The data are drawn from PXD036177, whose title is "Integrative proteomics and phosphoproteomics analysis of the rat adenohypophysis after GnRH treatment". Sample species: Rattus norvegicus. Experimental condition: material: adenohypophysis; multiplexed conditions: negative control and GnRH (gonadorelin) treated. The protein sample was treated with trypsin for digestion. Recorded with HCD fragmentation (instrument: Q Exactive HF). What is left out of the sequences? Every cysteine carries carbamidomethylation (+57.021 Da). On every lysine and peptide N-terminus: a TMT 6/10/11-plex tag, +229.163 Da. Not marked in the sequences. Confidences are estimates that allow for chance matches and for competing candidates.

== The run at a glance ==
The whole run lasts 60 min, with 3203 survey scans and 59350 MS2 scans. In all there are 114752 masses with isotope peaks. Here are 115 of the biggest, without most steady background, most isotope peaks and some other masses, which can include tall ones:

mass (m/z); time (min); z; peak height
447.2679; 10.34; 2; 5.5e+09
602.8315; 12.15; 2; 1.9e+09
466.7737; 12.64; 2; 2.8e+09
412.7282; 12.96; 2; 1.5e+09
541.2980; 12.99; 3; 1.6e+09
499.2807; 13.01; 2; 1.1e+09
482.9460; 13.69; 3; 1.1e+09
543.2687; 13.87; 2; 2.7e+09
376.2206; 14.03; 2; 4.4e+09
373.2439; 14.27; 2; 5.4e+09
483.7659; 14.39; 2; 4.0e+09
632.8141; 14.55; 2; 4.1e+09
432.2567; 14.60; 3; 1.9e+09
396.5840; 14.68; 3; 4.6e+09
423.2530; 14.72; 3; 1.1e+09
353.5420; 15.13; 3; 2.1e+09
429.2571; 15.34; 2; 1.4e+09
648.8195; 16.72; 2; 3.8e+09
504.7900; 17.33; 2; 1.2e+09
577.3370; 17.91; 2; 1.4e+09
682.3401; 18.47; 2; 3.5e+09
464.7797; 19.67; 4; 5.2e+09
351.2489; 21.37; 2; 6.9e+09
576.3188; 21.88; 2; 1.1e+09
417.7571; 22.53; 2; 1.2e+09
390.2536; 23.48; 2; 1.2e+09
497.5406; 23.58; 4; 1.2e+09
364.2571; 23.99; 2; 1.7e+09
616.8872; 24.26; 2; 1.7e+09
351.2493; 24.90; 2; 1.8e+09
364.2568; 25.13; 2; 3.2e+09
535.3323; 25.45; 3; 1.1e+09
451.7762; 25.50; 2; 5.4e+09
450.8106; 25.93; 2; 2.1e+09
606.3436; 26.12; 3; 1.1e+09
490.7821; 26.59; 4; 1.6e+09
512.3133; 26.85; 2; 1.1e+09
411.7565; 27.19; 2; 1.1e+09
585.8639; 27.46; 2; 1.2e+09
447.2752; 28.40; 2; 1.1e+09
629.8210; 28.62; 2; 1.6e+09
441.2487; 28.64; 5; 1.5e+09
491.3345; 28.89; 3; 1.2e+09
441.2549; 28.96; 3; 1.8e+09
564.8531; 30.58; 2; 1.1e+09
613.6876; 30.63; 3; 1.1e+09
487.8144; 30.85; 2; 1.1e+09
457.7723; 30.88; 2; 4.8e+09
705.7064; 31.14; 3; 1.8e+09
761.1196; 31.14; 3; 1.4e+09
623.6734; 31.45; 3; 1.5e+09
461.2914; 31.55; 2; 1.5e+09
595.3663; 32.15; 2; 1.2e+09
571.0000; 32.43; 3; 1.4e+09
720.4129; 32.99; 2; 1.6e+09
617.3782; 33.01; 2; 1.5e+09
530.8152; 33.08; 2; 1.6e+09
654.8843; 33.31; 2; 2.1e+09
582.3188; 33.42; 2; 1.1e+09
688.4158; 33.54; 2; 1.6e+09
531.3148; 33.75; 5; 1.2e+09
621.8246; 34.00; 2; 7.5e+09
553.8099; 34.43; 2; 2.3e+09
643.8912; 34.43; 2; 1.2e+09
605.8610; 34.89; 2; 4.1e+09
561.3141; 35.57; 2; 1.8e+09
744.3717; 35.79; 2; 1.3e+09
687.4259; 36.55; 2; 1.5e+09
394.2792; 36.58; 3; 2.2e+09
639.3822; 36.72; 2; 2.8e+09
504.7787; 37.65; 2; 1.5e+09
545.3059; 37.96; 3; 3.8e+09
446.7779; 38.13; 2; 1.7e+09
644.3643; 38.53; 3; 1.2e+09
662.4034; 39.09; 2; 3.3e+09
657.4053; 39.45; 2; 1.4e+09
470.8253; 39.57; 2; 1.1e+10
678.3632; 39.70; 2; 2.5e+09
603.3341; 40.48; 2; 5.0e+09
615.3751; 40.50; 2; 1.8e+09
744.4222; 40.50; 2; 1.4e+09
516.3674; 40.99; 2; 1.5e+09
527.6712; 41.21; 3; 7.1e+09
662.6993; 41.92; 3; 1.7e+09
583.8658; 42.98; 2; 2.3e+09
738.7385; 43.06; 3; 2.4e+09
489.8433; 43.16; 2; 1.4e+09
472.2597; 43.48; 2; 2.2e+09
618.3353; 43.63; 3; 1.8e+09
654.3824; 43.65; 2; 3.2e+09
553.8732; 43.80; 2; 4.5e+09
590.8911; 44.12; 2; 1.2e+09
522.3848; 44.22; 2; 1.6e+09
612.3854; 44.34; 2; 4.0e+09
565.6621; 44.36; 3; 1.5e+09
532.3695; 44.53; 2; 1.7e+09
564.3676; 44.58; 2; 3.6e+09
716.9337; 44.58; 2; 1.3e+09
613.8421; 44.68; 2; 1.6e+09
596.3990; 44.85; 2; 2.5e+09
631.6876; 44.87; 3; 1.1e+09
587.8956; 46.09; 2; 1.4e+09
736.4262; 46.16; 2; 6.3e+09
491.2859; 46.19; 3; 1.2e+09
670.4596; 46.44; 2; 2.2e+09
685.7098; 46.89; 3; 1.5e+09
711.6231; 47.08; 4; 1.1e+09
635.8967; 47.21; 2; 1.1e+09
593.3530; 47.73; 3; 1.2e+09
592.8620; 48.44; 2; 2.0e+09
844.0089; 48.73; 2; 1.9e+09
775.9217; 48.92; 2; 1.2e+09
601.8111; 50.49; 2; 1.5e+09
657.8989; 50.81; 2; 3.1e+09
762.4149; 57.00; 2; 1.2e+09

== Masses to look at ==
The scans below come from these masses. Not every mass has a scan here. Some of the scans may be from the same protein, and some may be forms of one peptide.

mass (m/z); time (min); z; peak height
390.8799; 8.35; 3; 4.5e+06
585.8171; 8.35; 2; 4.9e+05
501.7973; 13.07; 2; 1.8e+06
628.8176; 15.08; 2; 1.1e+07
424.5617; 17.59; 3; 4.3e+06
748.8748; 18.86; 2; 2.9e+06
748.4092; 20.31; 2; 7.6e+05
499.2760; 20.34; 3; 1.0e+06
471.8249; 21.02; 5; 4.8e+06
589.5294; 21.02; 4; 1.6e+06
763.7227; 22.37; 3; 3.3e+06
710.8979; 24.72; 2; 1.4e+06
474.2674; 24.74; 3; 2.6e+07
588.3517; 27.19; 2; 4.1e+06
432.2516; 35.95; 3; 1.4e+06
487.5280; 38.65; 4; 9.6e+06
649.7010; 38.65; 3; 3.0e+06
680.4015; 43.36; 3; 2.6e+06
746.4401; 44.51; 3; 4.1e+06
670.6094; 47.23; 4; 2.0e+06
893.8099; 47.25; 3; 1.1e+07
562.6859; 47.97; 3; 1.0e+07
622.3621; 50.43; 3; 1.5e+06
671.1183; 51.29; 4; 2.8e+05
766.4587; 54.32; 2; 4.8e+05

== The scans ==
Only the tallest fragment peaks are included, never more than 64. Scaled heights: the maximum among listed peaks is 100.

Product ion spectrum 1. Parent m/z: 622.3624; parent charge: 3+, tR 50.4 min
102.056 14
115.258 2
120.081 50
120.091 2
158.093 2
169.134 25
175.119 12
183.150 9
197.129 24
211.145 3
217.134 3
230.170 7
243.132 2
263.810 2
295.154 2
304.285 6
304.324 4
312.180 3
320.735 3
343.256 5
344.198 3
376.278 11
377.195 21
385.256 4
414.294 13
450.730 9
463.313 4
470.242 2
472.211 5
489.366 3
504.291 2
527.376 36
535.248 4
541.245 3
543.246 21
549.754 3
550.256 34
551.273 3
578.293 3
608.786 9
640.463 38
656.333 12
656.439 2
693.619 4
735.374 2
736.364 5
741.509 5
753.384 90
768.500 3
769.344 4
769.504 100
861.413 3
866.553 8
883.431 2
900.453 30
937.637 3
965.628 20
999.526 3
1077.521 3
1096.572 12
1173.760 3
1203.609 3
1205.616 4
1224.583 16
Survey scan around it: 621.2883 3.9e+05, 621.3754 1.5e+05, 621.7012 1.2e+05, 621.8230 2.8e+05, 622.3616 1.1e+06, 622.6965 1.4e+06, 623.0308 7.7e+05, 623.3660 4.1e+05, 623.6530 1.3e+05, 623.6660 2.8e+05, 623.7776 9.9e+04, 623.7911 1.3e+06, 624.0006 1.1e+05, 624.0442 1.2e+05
Fragment matches: y1 = 175.119 | y2 = 312.180 | y3 = 472.211 | y4 = 543.246 | y5 = 656.333 | y6 = 753.384 | y6 2+ = 377.195 | y7 = 900.453 | y7 2+ = 450.730 | y8 = 999.526 | y9 = 1096.572 | b1 = 343.256 | b2 = 414.294 | b3 = 527.376 | b4 = 640.463 | b5 = 769.504 | b6 = 866.553 | b7 = 965.628 | y1-NH3 = 158.093 | y2-NH3 = 295.154 | y6-NH3 = 736.364 | y7-NH3 = 883.431 | a5 = 741.509 | a7 = 937.637 | internal-PV-CO = 169.134 | internal-PI-CO = 183.150 | internal-PV = 197.129 | internal-PI = 211.145 | internal-PVF = 344.198 | imm(E) = 102.056 | imm(F) = 120.081 | cleaved tag = 230.170
Best match: LALLEPVFPIACHR
Reliability: 99%
From: M-phase phosphoprotein 8 (Mphosph8, G3V8T1)

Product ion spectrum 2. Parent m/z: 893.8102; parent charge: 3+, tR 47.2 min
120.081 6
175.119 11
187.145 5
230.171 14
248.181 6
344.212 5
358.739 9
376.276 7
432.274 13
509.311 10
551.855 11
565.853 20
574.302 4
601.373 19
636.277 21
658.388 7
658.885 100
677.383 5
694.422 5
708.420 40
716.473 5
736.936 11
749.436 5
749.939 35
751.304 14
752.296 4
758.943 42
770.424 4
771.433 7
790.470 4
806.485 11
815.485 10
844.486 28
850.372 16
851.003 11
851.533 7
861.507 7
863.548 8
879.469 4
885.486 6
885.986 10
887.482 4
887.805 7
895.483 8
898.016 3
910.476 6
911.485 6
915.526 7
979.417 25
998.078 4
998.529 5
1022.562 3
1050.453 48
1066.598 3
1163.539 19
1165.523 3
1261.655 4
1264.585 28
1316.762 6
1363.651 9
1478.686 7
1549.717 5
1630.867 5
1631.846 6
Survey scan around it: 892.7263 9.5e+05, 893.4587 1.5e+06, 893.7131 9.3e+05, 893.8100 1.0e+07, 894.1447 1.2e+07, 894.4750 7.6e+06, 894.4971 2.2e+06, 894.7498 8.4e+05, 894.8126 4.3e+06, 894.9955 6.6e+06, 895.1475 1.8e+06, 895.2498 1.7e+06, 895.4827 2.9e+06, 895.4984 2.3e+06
Fragment matches: y1 = 175.119 | y5 = 636.277 | y6 = 751.304 | y7 = 850.372 | y8 = 979.417 | y9 = 1050.453 | y10 = 1163.539 | y11 = 1264.585 | y12 = 1363.651 | y13 = 1478.686 | y14 = 1549.717 | b2 = 716.473 | b2 2+ = 358.739 | b3 = 863.548 | b3 2+ = 432.274 | b5 2+ = 509.311 | b6 2+ = 565.853 | b7 2+ = 601.373 | b8 = 1316.762 | b8 2+ = 658.885 | b9 2+ = 708.420 | b10 2+ = 758.943 | b11 2+ = 815.485 | b12 2+ = 851.003 | b13 2+ = 915.526 | b10-H2O 2+ = 749.939 | b11-H2O 2+ = 806.485 | precursor-H2O 3+ = 887.805 | imm(F) = 120.081 | cleaved tag = 230.171
Best match: KEFPGLADVTIAEVDCTAER
Reliability: 99%
From: protein disulfide-isomerase (Txndc5, A0ABK0M279)

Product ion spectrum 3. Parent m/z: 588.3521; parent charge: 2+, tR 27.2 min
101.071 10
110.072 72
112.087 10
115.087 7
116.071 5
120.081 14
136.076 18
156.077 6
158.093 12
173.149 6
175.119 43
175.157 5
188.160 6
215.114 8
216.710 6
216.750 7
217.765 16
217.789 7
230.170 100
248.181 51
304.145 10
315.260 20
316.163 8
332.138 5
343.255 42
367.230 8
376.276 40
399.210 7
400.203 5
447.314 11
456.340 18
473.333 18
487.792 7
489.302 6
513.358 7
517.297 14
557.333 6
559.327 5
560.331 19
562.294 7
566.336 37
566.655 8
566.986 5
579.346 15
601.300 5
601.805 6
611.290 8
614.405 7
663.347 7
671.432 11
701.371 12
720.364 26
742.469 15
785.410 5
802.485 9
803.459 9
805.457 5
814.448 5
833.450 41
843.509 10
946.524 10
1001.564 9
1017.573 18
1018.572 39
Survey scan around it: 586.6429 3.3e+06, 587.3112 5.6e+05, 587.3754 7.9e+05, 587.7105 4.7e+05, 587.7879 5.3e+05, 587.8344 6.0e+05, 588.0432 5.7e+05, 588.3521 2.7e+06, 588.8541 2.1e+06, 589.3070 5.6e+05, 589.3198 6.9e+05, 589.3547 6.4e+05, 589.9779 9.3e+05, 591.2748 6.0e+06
Fragment matches: y1 = 175.119 | y6 = 562.294 | y7 = 663.347 | y8 = 720.364 | y9 = 833.450 | b1 = 343.255 | b2 = 456.340 | b3 = 513.358 | b4 = 614.405 | b5 = 671.432 | b6 = 742.469 | b7 = 843.509 | y1-NH3 = 158.093 | y2-NH3 = 215.114 | y3-NH3 = 316.163 | a1 = 315.260 | precursor-H2O 2+ = 579.346 | imm(R-NH3) = 112.087 | cleaved tag = 230.170
Best match: LLGTGATTGR
Reliability: 99%
From: SH3 and multiple ankyrin repeat domains protein 3 (Shank3, Q9JLU4)

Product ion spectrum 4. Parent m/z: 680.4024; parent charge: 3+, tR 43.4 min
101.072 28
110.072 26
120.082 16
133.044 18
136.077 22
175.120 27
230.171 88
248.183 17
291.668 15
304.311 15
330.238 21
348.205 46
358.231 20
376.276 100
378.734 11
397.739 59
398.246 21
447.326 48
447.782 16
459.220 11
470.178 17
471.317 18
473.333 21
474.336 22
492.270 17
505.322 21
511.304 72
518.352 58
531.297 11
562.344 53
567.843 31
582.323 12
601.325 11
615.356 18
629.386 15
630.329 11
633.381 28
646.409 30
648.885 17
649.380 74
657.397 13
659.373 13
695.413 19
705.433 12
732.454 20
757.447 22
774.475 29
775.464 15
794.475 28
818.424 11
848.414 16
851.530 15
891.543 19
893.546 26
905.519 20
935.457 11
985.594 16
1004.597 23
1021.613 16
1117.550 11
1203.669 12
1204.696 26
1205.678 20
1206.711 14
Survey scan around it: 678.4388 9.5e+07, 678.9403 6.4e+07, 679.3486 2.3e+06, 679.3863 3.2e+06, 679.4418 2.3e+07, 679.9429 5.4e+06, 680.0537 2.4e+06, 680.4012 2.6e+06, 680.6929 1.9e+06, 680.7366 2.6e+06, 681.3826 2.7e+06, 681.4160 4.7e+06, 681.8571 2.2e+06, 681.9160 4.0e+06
Fragment matches: y1 = 376.276 | y3 = 518.352 | y4 = 646.409 | y5 = 774.475 | y6 = 905.519 | b3 = 582.323 | b3 2+ = 291.668 | b4 = 695.413 | b4 2+ = 348.205 | b5 = 794.475 | b5 2+ = 397.739 | b6 = 893.546 | b7 = 1021.613 | b7 2+ = 511.304 | b8 2+ = 567.843 | y4-NH3 = 629.386 | y5-NH3 = 757.447 | imm(Q) = 101.072 | imm(H) = 110.072 | cleaved tag = 230.171
Best match: SHQLVVQLMQQAAK
Reliability: 99%
From: Membrane associated guanylate kinase, WW and PDZ domain containing 1 (Magi1, M0R8T1)

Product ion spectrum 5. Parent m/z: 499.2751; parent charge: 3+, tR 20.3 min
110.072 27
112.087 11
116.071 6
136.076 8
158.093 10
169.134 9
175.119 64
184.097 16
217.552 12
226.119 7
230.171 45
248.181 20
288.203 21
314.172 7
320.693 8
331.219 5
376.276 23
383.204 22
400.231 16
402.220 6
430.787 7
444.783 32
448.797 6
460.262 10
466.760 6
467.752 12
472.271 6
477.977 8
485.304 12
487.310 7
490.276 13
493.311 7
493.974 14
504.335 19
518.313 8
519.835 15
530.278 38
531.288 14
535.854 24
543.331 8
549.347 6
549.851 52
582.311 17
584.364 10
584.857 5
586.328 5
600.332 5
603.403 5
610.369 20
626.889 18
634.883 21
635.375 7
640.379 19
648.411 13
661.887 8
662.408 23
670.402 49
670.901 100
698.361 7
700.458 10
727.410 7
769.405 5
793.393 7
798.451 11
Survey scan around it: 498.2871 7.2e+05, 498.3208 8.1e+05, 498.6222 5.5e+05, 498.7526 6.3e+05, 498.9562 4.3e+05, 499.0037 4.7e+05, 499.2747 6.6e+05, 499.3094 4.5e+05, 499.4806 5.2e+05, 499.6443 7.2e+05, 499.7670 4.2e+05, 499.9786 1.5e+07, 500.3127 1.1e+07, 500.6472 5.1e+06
Fragment matches: y1 = 175.119 | y2 = 288.203 | y5 = 543.331 | y6 = 640.379 | y6 2+ = 320.693 | y7 = 727.410 | y8 = 798.451 | b2 = 402.220 | b3 = 530.278 | b5 = 698.361 | b6 = 769.405 | y1-NH3 = 158.093 | imm(R-NH3) = 112.087 | cleaved tag = 230.171
Best match: GDQPAASPGPTLR
Reliability: 99%
From: SH3 and multiple ankyrin repeat domains protein 3 (Shank3, Q9JLU4)

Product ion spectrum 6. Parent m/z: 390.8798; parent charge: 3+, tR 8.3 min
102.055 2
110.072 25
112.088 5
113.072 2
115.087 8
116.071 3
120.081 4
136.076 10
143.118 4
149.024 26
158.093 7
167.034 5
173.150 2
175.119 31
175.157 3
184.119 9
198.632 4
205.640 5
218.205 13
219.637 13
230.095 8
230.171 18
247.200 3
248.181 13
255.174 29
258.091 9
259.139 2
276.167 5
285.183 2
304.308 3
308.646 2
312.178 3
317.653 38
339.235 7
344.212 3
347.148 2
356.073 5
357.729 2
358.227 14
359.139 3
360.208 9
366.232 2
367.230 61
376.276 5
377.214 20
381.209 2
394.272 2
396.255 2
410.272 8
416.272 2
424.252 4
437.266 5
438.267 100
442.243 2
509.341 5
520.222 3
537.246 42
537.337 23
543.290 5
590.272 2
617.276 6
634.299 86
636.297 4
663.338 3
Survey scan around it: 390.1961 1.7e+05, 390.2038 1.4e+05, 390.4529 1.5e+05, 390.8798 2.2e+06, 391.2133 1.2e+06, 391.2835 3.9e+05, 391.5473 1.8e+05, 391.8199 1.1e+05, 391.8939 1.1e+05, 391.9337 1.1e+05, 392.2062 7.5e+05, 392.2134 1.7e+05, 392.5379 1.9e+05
Fragment matches: y1 = 175.119 | y2 = 276.167 | y3 = 377.214 | y4 = 537.246 | y5 = 634.299 | y5 2+ = 317.653 | b1 = 367.230 | b1 2+ = 184.119 | b2 = 438.267 | b2 2+ = 219.637 | b3 = 537.337 | y1-NH3 = 158.093 | y2-NH3 = 259.139 | y4-NH3 = 520.222 | y5-NH3 = 617.276 | y5-H2O 2+ = 308.646 | a1 = 339.235 | a2 = 410.272 | a3 = 509.341 | internal-PC-CO = 230.095 | internal-PC = 258.091 | internal-PCT = 359.139 | imm(H) = 110.072 | imm(R-NH3) = 112.088 | cleaved tag = 230.171
Best match: HAVPCTTR
Reliability: 99%
From: Membrane associated guanylate kinase, WW and PDZ domain containing 1 (Magi1, M0R8T1)

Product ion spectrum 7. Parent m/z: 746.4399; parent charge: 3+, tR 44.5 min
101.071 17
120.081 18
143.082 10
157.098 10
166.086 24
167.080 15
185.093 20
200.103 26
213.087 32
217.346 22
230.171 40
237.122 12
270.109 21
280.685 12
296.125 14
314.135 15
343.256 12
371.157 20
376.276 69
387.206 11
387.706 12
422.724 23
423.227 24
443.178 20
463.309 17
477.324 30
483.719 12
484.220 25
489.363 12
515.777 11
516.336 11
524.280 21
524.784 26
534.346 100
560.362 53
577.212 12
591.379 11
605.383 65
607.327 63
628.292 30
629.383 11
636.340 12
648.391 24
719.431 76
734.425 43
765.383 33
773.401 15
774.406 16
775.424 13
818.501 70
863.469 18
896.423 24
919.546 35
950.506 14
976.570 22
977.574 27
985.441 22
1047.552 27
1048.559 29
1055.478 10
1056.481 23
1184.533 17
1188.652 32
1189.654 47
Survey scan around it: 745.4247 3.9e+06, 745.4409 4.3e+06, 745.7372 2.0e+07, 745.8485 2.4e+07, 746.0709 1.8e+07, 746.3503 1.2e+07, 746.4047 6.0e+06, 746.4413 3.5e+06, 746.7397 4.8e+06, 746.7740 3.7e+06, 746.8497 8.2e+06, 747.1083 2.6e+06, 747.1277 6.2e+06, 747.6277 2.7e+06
Fragment matches: y1 = 376.276 | y2 = 489.363 | b7 2+ = 629.383 | b9 2+ = 775.424 | imm(Q) = 101.071 | cleaved tag = 230.171
Best match: DKEIIAEYEAQIK
Reliability: 65%
From: SLIT-ROBO Rho GTPase activating protein 3 (Srgap3, A0A8I6GHT9), if the peptide is right
Another precursor seems to contribute: LTFGAVTGPDPSEEAGTK, charge 3, m/z 745.74; its peaks: y2 = 477.324 | y3 = 534.346 | y4 = 605.383 | b4 = 648.391 | b5 = 719.431 | y5 = 734.425 | b6 = 818.501 | y6 = 863.469 | b7 = 919.546 | b8 = 976.570 | y8 = 1047.552 | b10 = 1188.652

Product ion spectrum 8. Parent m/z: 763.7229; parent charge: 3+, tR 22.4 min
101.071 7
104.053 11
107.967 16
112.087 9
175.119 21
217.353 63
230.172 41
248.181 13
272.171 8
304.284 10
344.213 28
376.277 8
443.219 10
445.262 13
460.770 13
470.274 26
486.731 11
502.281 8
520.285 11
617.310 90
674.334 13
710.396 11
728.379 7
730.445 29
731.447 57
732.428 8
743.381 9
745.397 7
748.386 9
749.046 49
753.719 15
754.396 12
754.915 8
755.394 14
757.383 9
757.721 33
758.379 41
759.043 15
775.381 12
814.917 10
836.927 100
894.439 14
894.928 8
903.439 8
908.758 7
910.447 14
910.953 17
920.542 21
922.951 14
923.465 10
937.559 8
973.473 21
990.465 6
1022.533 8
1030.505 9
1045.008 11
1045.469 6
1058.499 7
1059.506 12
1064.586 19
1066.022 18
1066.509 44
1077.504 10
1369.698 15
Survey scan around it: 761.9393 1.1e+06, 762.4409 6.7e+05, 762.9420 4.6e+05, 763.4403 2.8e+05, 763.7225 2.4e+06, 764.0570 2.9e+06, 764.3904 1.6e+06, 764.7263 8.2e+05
Fragment matches: y1 = 175.119 | y2 = 272.171 | y4 = 470.274 | y8 = 937.559 | y16 2+ = 836.927 | y17 2+ = 894.439 | y18 2+ = 922.951 | y19 2+ = 973.473 | b1 = 344.213 | b2 = 445.262 | b3 = 502.281 | b4 = 617.310 | b5 = 674.334 | b6 = 775.381 | b7 = 903.439 | b8 = 990.465 | b9 = 1077.504 | b16 2+ = 910.447 | y6-NH3 = 710.396 | y8-NH3 = 920.542 | y8-NH3 2+ = 460.770 | y10-NH3 = 1064.586 | y13-NH3 = 1369.698 | precursor-H2O 3+ = 757.721 | imm(Q) = 101.071 | imm(M) = 104.053 | imm(R-NH3) = 112.087 | cleaved tag = 230.172 | b16 2+ iso1 = 910.953
Best match: NTGN(deam)GTQSSMGSPLTRPTPR
Reliability: 99%
From: CLIP-associating protein 2 (Clasp2, Q99JD4)

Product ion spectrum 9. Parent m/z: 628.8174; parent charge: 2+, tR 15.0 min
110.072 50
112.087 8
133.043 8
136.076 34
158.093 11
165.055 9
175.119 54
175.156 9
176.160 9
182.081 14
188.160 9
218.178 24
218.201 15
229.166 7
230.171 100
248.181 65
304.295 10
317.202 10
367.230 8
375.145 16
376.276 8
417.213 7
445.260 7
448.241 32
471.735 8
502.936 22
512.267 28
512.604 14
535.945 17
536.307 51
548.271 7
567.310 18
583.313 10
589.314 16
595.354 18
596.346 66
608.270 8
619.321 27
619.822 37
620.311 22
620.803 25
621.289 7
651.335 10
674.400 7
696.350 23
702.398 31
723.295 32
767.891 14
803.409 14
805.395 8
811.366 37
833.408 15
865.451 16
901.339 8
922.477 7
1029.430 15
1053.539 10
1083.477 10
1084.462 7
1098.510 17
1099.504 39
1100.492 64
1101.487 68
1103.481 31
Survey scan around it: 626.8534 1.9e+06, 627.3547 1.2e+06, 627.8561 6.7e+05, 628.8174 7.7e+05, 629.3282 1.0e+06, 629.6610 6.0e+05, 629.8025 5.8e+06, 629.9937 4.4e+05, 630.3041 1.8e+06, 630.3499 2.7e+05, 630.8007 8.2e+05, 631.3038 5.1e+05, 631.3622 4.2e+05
Fragment matches: y1 = 175.119 | b1 = 317.202 | b2 = 445.260 | b4 = 589.314 | b5 = 702.398 | b7 = 922.477 | y1-NH3 = 158.093 | y3-NH3 = 375.145 | a5 = 674.400 | imm(R-NH3) = 112.087 | imm(C(cam)) = 133.043 | imm(Y) = 136.076 | cleaved tag = 230.171
Best match: SQSGIYGCR
Reliability: 99%
From: Basal cell adhesion molecule (Bcam, Q9ESS6)

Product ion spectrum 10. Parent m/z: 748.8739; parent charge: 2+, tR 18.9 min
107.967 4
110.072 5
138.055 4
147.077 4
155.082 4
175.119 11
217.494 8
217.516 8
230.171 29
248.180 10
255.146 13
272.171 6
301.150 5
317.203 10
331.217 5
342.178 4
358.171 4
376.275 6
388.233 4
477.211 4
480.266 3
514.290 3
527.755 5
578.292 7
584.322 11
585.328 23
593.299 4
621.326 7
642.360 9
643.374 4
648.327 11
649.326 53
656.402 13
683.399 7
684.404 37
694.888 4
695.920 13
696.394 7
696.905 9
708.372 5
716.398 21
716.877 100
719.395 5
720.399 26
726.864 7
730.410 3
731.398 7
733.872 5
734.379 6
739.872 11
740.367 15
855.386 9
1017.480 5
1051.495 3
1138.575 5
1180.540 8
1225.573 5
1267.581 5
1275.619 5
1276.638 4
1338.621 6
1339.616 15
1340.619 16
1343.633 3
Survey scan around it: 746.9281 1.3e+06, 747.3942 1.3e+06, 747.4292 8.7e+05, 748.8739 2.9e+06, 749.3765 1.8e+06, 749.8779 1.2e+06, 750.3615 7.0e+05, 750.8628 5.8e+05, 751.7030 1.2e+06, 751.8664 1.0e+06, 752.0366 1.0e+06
Fragment matches: y1 = 175.119 | y2 = 272.171 | y6 = 642.360 | y9 = 1017.480 | y10 = 1180.540 | b1 = 317.203 | b2 = 480.266 | b5 = 855.386 | b9 = 1225.573 | y2-NH3 = 255.146 | y3-NH3 = 342.178 | precursor-H2O 2+ = 739.872 | cleaved tag = 230.171 | precursor-H2O 2+ iso1 = 740.367
Best match: SYNCTPVSSPR
Reliability: 99%
From: Regulatory associated protein of MTOR, complex 1 (Rptor, D3ZDU2)

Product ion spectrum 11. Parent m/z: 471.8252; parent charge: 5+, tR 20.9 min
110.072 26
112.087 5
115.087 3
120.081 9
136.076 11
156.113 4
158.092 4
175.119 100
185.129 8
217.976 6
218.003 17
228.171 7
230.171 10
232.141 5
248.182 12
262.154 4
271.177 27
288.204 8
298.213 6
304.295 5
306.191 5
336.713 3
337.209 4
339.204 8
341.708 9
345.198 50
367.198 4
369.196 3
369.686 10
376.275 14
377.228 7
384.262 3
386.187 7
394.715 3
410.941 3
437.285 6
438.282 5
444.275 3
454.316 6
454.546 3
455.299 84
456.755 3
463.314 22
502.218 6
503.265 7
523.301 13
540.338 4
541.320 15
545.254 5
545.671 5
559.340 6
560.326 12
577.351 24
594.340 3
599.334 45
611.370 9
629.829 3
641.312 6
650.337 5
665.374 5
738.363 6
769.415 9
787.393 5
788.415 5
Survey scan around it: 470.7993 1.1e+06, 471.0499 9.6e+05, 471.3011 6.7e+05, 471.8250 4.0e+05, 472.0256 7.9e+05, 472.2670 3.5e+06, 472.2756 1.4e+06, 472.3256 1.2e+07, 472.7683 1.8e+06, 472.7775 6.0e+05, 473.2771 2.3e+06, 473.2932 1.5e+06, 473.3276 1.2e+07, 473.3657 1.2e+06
Fragment matches: y1 = 175.119 | y2 = 232.141 | y3 = 369.196 | y6 = 641.312 | y7 = 738.363 | y7 2+ = 369.686 | b1 = 345.198 | b3 = 503.265 | b4 = 650.337 | b5 = 787.393 | b8 2+ = 545.254 | b11 3+ = 502.218 | y1-NH3 = 158.092 | imm(H) = 110.072 | imm(R-NH3) = 112.087 | imm(F) = 120.081 | imm(Y) = 136.076 | cleaved tag = 230.171
Best match: DASFHCAAHYDLPSGQHGR
Reliability: 99%
From: Basal cell adhesion molecule (Bcam, Q9ESS6)

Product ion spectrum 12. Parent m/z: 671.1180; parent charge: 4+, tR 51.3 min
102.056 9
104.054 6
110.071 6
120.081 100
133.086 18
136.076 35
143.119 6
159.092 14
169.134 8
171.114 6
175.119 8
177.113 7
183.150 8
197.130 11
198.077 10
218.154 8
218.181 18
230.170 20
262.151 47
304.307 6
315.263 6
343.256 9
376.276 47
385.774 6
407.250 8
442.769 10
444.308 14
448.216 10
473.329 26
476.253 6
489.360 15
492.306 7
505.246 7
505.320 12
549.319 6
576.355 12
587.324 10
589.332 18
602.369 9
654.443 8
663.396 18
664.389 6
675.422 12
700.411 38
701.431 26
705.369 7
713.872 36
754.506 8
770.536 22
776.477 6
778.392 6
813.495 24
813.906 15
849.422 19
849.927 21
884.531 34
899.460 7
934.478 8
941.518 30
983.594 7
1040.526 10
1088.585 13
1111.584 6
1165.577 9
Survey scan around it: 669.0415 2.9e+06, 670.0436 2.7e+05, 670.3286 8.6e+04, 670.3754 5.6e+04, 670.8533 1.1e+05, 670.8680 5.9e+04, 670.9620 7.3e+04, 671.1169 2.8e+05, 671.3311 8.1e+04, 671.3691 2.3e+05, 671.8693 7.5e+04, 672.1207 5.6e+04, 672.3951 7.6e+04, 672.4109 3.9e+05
Fragment matches: y1 = 175.119 | y2 = 262.151 | y4 = 448.216 | y13 2+ = 713.872 | y13 3+ = 476.253 | y14 2+ = 778.392 | y15 2+ = 813.906 | y16 2+ = 849.422 | y18 2+ = 934.478 | b1 = 343.256 | b3 = 587.324 | b4 = 700.411 | b5 = 813.495 | b6 = 884.531 | b7 = 983.594 | a1 = 315.263 | imm(E) = 102.056 | cleaved tag = 230.170 | y16 2+ iso1 = 849.927
Best match: LDEILAVAAEPTLRPDIADADSR with an M+1 precursor
Reliability: 99%
From: SH3 and multiple ankyrin repeat domains protein 3 (Shank3, Q9JLU4)

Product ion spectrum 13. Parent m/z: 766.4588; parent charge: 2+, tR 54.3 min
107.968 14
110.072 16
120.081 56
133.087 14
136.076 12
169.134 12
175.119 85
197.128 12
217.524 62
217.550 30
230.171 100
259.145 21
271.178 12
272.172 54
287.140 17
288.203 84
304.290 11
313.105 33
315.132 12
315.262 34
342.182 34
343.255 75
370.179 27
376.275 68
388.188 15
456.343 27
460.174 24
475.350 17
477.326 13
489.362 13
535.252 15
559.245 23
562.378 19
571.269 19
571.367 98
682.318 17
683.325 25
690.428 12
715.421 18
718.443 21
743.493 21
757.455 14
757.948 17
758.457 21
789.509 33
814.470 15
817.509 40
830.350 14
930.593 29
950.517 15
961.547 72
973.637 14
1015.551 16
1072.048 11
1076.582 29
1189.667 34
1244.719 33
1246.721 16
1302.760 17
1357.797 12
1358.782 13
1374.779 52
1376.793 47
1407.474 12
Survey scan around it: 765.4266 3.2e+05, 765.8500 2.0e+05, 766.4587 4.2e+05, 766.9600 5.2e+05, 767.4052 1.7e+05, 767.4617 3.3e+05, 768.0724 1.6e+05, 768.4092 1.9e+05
Fragment matches: y1 = 175.119 | y2 = 288.203 | y6 = 715.421 | y7 = 814.470 | y8 = 961.547 | y9 = 1076.582 | y10 = 1189.667 | b1 = 343.255 | b2 = 456.343 | b3 = 571.367 | b4 = 718.443 | b5 = 817.509 | b6 = 930.593 | b9 = 1244.719 | b10 = 1357.797 | y2-NH3 = 271.178 | a1 = 315.262 | a5 = 789.509 | precursor-H2O 2+ = 757.455 | precursor-NH3 2+ = 757.948 | internal-GQE = 315.132 | imm(F) = 120.081 | cleaved tag = 230.171
Best match: LLDFVLGQEIR
Reliability: 99%
From: Metal transporter CNNM4 (Cnnm4, P0C588)

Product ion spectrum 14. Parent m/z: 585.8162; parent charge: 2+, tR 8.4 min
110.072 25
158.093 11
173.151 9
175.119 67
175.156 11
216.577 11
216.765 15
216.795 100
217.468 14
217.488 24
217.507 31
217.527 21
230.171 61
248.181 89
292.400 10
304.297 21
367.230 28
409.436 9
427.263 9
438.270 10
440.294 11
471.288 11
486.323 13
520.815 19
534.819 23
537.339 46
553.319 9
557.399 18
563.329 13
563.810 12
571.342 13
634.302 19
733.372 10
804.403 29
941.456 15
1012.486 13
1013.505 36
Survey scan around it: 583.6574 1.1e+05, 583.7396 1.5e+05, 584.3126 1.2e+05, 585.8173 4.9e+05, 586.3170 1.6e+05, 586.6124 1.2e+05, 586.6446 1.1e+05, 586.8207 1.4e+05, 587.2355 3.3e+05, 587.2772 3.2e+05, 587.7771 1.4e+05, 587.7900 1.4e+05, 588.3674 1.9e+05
Same neutral mass as scan 6, in a different charge state and at about the same time. Recurring here: scan 6's b1, b2, b3, y1 and y5.
Fragment matches: y1 = 175.119 | y5 = 634.302 | y6 = 733.372 | y7 = 804.403 | b1 = 367.230 | b2 = 438.270 | b3 = 537.339 | y1-NH3 = 158.093 | imm(H) = 110.072 | cleaved tag = 230.171
Best match: HAVPCTTR
Reliability: 95%
From: Membrane associated guanylate kinase, WW and PDZ domain containing 1 (Magi1, M0R8T1)

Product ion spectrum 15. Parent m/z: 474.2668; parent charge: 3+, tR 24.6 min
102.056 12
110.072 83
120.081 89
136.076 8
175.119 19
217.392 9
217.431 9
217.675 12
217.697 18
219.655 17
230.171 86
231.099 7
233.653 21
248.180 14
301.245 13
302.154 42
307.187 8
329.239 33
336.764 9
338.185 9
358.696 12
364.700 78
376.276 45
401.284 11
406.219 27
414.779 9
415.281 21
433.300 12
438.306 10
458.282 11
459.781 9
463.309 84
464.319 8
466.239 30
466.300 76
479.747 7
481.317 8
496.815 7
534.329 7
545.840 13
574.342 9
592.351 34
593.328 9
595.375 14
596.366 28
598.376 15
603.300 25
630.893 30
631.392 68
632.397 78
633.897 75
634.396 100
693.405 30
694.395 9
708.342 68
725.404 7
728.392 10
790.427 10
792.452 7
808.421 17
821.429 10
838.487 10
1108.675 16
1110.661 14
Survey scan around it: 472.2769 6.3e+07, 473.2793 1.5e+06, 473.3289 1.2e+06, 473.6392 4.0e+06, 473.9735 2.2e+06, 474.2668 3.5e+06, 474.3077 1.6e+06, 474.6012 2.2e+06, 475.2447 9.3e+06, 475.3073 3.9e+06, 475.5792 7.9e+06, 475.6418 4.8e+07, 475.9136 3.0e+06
Fragment matches: y1 = 376.276 | y2 = 463.309 | y3 = 592.351 | y4 = 693.405 | y5 = 808.421 | b1 = 329.239 | b2 = 466.300 | b2 2+ = 233.653 | b3 2+ = 307.187 | b4 = 728.392 | b4 2+ = 364.700 | b6 2+ = 479.747 | y3-H2O = 574.342 | b5-H2O 2+ = 406.219 | a1 = 301.245 | a2 = 438.306 | internal-TE = 231.099 | imm(E) = 102.056 | imm(H) = 110.072 | imm(F) = 120.081 | cleaved tag = 230.171
Best match: VHFDTESK
Reliability: 99%
From: Elongation factor G, mitochondrial (Gfm1, Q07803)
Another precursor seems to contribute: SFEDIHQYR, charge 3, m/z 475.25; its peaks: y1 = 175.119 | y2 = 338.185 | y3 = 466.239 | y4 = 603.300 | b4 = 708.342 | b5 = 821.429

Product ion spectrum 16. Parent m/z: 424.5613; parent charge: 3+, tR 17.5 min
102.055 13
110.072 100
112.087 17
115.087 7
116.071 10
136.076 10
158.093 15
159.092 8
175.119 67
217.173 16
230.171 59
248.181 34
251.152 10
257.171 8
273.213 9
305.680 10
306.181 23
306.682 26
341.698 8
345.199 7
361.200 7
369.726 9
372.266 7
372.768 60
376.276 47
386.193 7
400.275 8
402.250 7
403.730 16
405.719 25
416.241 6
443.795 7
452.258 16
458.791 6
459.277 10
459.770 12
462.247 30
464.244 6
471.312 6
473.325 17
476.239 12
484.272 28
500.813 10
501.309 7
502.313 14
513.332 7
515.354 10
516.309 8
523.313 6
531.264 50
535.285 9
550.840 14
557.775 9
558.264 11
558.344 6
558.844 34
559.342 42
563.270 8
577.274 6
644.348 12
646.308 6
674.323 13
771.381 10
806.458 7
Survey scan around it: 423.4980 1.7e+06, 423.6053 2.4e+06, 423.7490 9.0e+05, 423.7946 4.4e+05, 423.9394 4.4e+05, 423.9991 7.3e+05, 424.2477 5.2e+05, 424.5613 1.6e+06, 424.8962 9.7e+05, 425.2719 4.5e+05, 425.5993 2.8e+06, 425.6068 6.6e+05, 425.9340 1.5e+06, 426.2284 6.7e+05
Fragment matches: y1 = 175.119 | y2 = 361.200 | y3 = 462.247 | y4 = 577.274 | y5 = 674.323 | y6 = 771.381 | y6 2+ = 386.193 | y7 2+ = 464.244 | b1 = 345.199 | b2 2+ = 251.152 | b5 2+ = 405.719 | y1-NH3 = 158.093 | b2-NH3 = 484.272 | imm(R-NH3) = 112.087 | imm(W) = 159.092 | cleaved tag = 230.171
Best match: DRPPDTWR
Reliability: 99%
From: Membrane associated guanylate kinase, WW and PDZ domain containing 1 (Magi1, M0R8T1)

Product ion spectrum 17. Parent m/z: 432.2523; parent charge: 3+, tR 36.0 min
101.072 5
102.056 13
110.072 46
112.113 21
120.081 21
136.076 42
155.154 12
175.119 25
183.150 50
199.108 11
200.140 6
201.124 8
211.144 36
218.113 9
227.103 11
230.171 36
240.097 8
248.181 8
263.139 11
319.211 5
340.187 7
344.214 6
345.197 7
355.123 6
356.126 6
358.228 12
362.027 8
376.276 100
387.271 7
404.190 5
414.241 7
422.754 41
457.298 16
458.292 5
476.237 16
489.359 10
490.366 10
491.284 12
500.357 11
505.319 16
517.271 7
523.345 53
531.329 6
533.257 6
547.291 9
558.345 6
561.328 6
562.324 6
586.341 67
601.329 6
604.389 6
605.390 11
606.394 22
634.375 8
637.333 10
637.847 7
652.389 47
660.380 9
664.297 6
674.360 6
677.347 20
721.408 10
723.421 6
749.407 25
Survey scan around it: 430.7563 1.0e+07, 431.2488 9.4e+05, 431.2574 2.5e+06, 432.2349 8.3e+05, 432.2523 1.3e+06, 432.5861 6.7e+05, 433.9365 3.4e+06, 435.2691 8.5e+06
Fragment matches: y1 = 376.276 | y2 = 505.319 | b1 = 344.214 | b2 = 491.284 | b3 = 562.324 | b4 = 677.347 | imm(E) = 102.056 | imm(F) = 120.081 | cleaved tag = 230.171
Best match: NFADLEK
Reliability: 98%
From: Regulatory associated protein of MTOR, complex 1 (Rptor, D3ZDU2)

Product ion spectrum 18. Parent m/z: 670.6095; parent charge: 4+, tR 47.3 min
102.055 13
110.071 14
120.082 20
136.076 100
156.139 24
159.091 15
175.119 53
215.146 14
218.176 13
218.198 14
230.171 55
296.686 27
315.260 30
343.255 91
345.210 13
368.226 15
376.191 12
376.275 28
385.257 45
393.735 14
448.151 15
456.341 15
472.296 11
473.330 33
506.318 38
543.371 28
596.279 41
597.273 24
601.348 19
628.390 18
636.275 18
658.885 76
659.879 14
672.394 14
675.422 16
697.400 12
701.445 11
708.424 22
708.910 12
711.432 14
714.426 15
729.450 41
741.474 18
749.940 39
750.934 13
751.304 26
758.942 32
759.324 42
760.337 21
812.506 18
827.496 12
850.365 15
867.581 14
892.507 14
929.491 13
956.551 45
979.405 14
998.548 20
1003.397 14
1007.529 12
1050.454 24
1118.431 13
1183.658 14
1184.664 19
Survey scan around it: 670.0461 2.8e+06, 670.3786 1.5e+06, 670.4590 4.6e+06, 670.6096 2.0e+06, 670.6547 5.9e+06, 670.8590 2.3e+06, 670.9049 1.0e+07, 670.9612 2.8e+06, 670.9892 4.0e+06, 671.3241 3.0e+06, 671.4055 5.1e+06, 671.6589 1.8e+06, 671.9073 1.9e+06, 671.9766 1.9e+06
Same neutral mass as scan 2, at another charge and at about the same time. The peaks in common include that scan's b9 2+, b10 2+, y1, y5, y6, y7, y8 and y9.
Fragment matches: y1 = 175.119 | y5 = 636.275 | y6 = 751.304 | y7 = 850.365 | y8 = 979.405 | y9 = 1050.454 | b8 2+ = 658.885 | b9 2+ = 708.424 | b10 2+ = 758.942 | b10-H2O 2+ = 749.940 | b14-NH3 2+ = 956.551 | internal-DCTA = 448.151 | imm(E) = 102.055 | imm(F) = 120.082 | cleaved tag = 230.171
Best match: KEFPGLADVTIAEVDCTAER
Reliability: 90%
From: protein disulfide-isomerase (Txndc5, A0ABK0M279)

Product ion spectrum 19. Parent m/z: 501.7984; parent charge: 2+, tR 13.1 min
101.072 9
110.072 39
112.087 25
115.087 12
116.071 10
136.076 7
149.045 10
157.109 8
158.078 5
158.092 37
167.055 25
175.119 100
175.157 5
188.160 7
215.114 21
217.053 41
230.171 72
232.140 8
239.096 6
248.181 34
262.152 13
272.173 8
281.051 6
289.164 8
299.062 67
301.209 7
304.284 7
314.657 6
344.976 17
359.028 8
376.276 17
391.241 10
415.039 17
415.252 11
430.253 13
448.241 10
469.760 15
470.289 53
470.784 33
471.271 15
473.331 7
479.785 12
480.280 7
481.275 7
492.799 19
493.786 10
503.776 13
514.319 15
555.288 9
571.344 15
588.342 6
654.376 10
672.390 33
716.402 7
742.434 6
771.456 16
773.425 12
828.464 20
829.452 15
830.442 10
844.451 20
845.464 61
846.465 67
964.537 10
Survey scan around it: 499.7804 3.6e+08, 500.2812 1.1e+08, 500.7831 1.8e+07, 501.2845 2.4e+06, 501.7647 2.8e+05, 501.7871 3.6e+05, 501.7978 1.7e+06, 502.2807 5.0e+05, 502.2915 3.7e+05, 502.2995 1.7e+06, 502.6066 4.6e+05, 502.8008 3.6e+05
Fragment matches: y1 = 175.119 | y2 = 232.140 | y6 = 588.342 | y8 = 716.402 | b3 = 415.252 | b4 = 514.319 | b5 = 571.344 | b6 = 672.390 | b7 = 771.456 | b8 = 828.464 | y1-H2O = 157.109 | y1-NH3 = 158.092 | y2-NH3 = 215.114 | y5-H2O = 471.271 | b6-H2O = 654.376 | precursor-H2O 2+ = 492.799 | imm(R-NH3) = 112.087 | cleaved tag = 230.171
Best match: GGAVGTVGR
Reliability: 99%
From: Toll-interacting protein (Tollip, A2RUW1)

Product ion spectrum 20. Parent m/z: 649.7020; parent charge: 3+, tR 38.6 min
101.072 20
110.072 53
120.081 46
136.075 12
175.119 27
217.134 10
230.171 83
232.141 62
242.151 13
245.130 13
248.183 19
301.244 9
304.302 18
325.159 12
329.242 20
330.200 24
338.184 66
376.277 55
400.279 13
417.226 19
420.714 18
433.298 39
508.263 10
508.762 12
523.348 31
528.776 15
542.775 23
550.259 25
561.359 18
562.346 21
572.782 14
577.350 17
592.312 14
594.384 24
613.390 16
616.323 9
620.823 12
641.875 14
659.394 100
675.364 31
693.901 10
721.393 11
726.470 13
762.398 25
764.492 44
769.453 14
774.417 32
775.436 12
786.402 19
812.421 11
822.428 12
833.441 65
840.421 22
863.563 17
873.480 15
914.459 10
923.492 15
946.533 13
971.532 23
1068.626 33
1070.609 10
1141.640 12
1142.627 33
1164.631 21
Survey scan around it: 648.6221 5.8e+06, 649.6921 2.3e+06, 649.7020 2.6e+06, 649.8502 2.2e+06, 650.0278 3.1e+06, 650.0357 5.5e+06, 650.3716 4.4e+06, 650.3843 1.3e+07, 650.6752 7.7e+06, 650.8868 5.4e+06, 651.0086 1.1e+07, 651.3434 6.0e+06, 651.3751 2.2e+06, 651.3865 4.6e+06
Fragment matches: y1 = 376.277 | y2 = 523.348 | y3 = 594.384 | y5 = 764.492 | y6 = 863.563 | b3 = 616.323 | b5 = 840.421 | b5 2+ = 420.714 | b7 2+ = 542.775 | b8 2+ = 592.312 | b9 2+ = 620.823 | y3-NH3 = 577.350 | b2-H2O 2+ = 242.151 | a5 = 812.421 | imm(H) = 110.072 | imm(F) = 120.081 | cleaved tag = 230.171
Best match: RDDSHPFVGLAFK
Reliability: 99%
From: Elongation factor G, mitochondrial (Gfm1, Q07803)

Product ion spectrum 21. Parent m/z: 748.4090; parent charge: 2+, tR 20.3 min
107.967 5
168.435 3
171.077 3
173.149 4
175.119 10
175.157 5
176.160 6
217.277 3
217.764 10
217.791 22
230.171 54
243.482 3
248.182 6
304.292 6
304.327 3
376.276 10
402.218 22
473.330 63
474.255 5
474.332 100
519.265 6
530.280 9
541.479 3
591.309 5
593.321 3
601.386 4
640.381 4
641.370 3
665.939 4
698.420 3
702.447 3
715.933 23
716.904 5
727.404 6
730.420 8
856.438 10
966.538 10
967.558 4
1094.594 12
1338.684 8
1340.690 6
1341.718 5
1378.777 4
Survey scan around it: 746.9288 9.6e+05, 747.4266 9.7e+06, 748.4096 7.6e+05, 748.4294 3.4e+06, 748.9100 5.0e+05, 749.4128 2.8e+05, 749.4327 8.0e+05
Same neutral mass as scan 5, in a different charge state and at about the same time. Recurring here: scan 5's b2, b3, y1, y6 and y7.
Fragment matches: y1 = 175.119 | y6 = 640.381 | y7 = 727.404 | y10 = 966.538 | y11 = 1094.594 | b2 = 402.218 | b3 = 530.280 | b7 = 856.438 | cleaved tag = 230.171
Best match: GDQPAASPGPTLR
Reliability: 90%
From: SH3 and multiple ankyrin repeat domains protein 3 (Shank3, Q9JLU4)

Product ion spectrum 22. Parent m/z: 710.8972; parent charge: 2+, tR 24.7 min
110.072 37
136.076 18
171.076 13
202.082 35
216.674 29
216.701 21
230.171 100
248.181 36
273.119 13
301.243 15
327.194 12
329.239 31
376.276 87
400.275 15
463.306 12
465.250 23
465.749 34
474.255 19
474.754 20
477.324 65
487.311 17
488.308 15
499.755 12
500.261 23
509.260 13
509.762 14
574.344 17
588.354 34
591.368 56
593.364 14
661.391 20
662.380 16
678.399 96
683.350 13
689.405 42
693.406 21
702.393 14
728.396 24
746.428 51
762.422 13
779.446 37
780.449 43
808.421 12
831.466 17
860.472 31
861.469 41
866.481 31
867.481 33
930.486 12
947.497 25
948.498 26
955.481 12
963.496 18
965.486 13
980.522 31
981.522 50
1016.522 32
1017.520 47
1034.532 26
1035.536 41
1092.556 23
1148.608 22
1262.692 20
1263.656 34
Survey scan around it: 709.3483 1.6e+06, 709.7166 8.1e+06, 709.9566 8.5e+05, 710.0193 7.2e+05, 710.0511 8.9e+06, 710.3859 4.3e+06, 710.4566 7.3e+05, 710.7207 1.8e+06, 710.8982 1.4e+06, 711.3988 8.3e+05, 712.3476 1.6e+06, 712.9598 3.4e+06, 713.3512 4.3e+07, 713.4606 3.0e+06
Same neutral mass as scan 15, at another charge and at about the same time. Shared peaks include that scan's b1, b4, y1, y2, y4 and y5.
Fragment matches: y1 = 376.276 | y2 = 463.306 | y4 = 693.406 | y5 = 808.421 | y6 = 955.481 | y7 = 1092.556 | b1 = 329.239 | b4 = 728.396 | y3-H2O = 574.344 | a1 = 301.243 | precursor-NH3 2+ = 702.393 | imm(H) = 110.072 | cleaved tag = 230.171
Best match: VHFDTESK
Reliability: 99%
From: Elongation factor G, mitochondrial (Gfm1, Q07803)
Another precursor seems to contribute: GLSTTGNSSLNSTSNTK, charge 3, m/z 709.72; its peaks: b2 = 400.275 | y2 = 477.324 | b3 = 487.311 | b4 = 588.354 | y3 = 591.368 | y4 = 678.399 | b5 = 689.405 | b6 = 746.428 | y5 = 779.446 | b7 = 860.472 | y6 = 866.481 | b8 = 947.497 | y7 = 980.522 | b9 = 1034.532

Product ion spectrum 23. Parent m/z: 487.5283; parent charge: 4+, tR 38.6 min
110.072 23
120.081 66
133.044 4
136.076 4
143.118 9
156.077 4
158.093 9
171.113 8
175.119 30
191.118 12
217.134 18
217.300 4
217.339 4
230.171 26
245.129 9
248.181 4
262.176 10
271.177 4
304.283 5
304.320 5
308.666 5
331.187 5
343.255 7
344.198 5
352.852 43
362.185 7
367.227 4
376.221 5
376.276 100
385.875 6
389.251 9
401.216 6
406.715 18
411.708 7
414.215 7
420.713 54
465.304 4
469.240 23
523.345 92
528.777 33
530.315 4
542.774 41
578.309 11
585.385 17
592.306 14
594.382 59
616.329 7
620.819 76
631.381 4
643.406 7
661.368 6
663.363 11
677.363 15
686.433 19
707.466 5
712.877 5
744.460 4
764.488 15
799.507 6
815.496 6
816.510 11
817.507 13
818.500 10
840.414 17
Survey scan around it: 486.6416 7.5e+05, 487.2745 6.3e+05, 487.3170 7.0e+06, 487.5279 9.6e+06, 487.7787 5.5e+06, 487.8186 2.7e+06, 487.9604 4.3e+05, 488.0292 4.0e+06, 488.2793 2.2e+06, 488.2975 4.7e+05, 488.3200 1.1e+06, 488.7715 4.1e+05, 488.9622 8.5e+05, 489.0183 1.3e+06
Same neutral mass as scan 20, at another charge and at about the same time. The peaks in common include that scan's b5 2+, b7 2+, b8 2+, b9 2+, y1, y2, y3 and y5.
Fragment matches: y1 = 376.276 | y2 = 523.345 | y2 2+ = 262.176 | y3 = 594.382 | y4 = 707.466 | y5 = 764.488 | b3 = 616.329 | b3 2+ = 308.666 | b5 = 840.414 | b5 2+ = 420.713 | b6 2+ = 469.240 | b7 2+ = 542.774 | b7 3+ = 362.185 | b8 2+ = 592.306 | b9 2+ = 620.819 | b9 3+ = 414.215 | b10 2+ = 677.363 | b11 2+ = 712.877 | b5-H2O 2+ = 411.708 | internal-GL-CO = 143.118 | internal-GL = 171.113 | internal-PF-CO = 217.134 | internal-PF = 245.129 | internal-PFV = 344.198 | internal-PFVG = 401.216 | imm(H) = 110.072 | imm(F) = 120.081 | cleaved tag = 230.171
Best match: RDDSHPFVGLAFK
Reliability: 99%
From: Elongation factor G, mitochondrial (Gfm1, Q07803)

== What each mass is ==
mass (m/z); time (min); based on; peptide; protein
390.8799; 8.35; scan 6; HAVPCTTR; Magi1
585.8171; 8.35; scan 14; HAVPCTTR; Magi1
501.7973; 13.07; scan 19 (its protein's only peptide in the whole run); GGAVGTVGR; Tollip (rests on one peptide)
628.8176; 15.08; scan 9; SQSGIYGCR; Bcam
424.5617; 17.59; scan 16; DRPPDTWR; Magi1
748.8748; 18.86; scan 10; SYNCTPVSSPR; Rptor
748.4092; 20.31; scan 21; GDQPAASPGPTLR; Shank3
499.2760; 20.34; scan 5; GDQPAASPGPTLR; Shank3
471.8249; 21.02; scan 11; DASFHCAAHYDLPSGQHGR; Bcam
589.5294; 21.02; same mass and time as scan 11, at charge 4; DASFHCAAHYDLPSGQHGR; Bcam
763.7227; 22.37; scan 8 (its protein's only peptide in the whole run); NTGN(deam)GTQSSMGSPLTRPTPR; Clasp2 (rests on one peptide)
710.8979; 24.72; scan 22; VHFDTESK; Gfm1
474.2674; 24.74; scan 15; VHFDTESK; Gfm1
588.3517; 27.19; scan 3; LLGTGATTGR; Shank3
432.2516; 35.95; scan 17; NFADLEK; Rptor
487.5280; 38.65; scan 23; RDDSHPFVGLAFK; Gfm1
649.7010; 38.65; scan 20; RDDSHPFVGLAFK; Gfm1
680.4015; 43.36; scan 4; SHQLVVQLMQQAAK; Magi1
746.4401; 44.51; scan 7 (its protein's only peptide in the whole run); DKEIIAEYEAQIK (uncertain); Srgap3, if the peptide is right (rests on one peptide)
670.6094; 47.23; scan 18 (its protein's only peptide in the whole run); KEFPGLADVTIAEVDCTAER; Txndc5 (rests on one peptide)
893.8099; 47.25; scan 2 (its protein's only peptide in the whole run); KEFPGLADVTIAEVDCTAER; Txndc5 (rests on one peptide)
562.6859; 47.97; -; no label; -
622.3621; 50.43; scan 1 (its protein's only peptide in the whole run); LALLEPVFPIACHR; Mphosph8 (rests on one peptide)
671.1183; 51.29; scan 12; LDEILAVAAEPTLRPDIADADSR with an M+1 precursor; Shank3
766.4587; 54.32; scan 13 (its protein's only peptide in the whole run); LLDFVLGQEIR; Cnnm4 (rests on one peptide)

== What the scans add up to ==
- Scans 3, 5, 12 and 21: 3 peptides of SH3 and multiple ankyrin repeat domains protein 3 (Shank3, Q9JLU4). These scans cover residues 381-393, 713-735 and 1059-1068 of its 1740 residues.
- Scans 4, 6, 14 and 16: 3 peptides of Membrane associated guanylate kinase, WW and PDZ domain containing 1 (Magi1, M0R8T1). These scans cover residues 140-147, 899-912 and 1327-1334 of its 1490 residues.
- Scans 9 and 11: 2 peptides of Basal cell adhesion molecule (Bcam, Q9ESS6). These scans cover residues 226-244 and 324-332 of its 624 residues.
- Scans 10 and 17: 2 peptides of Regulatory associated protein of MTOR, complex 1 (Rptor, D3ZDU2). These scans cover residues 377-387 and 1116-1122 of its 1353 residues.
- Scans 15, 20, 22 and 23: 2 peptides of Elongation factor G, mitochondrial (Gfm1, Q07803). These scans cover residues 347-359 and 482-489 of its 751 residues.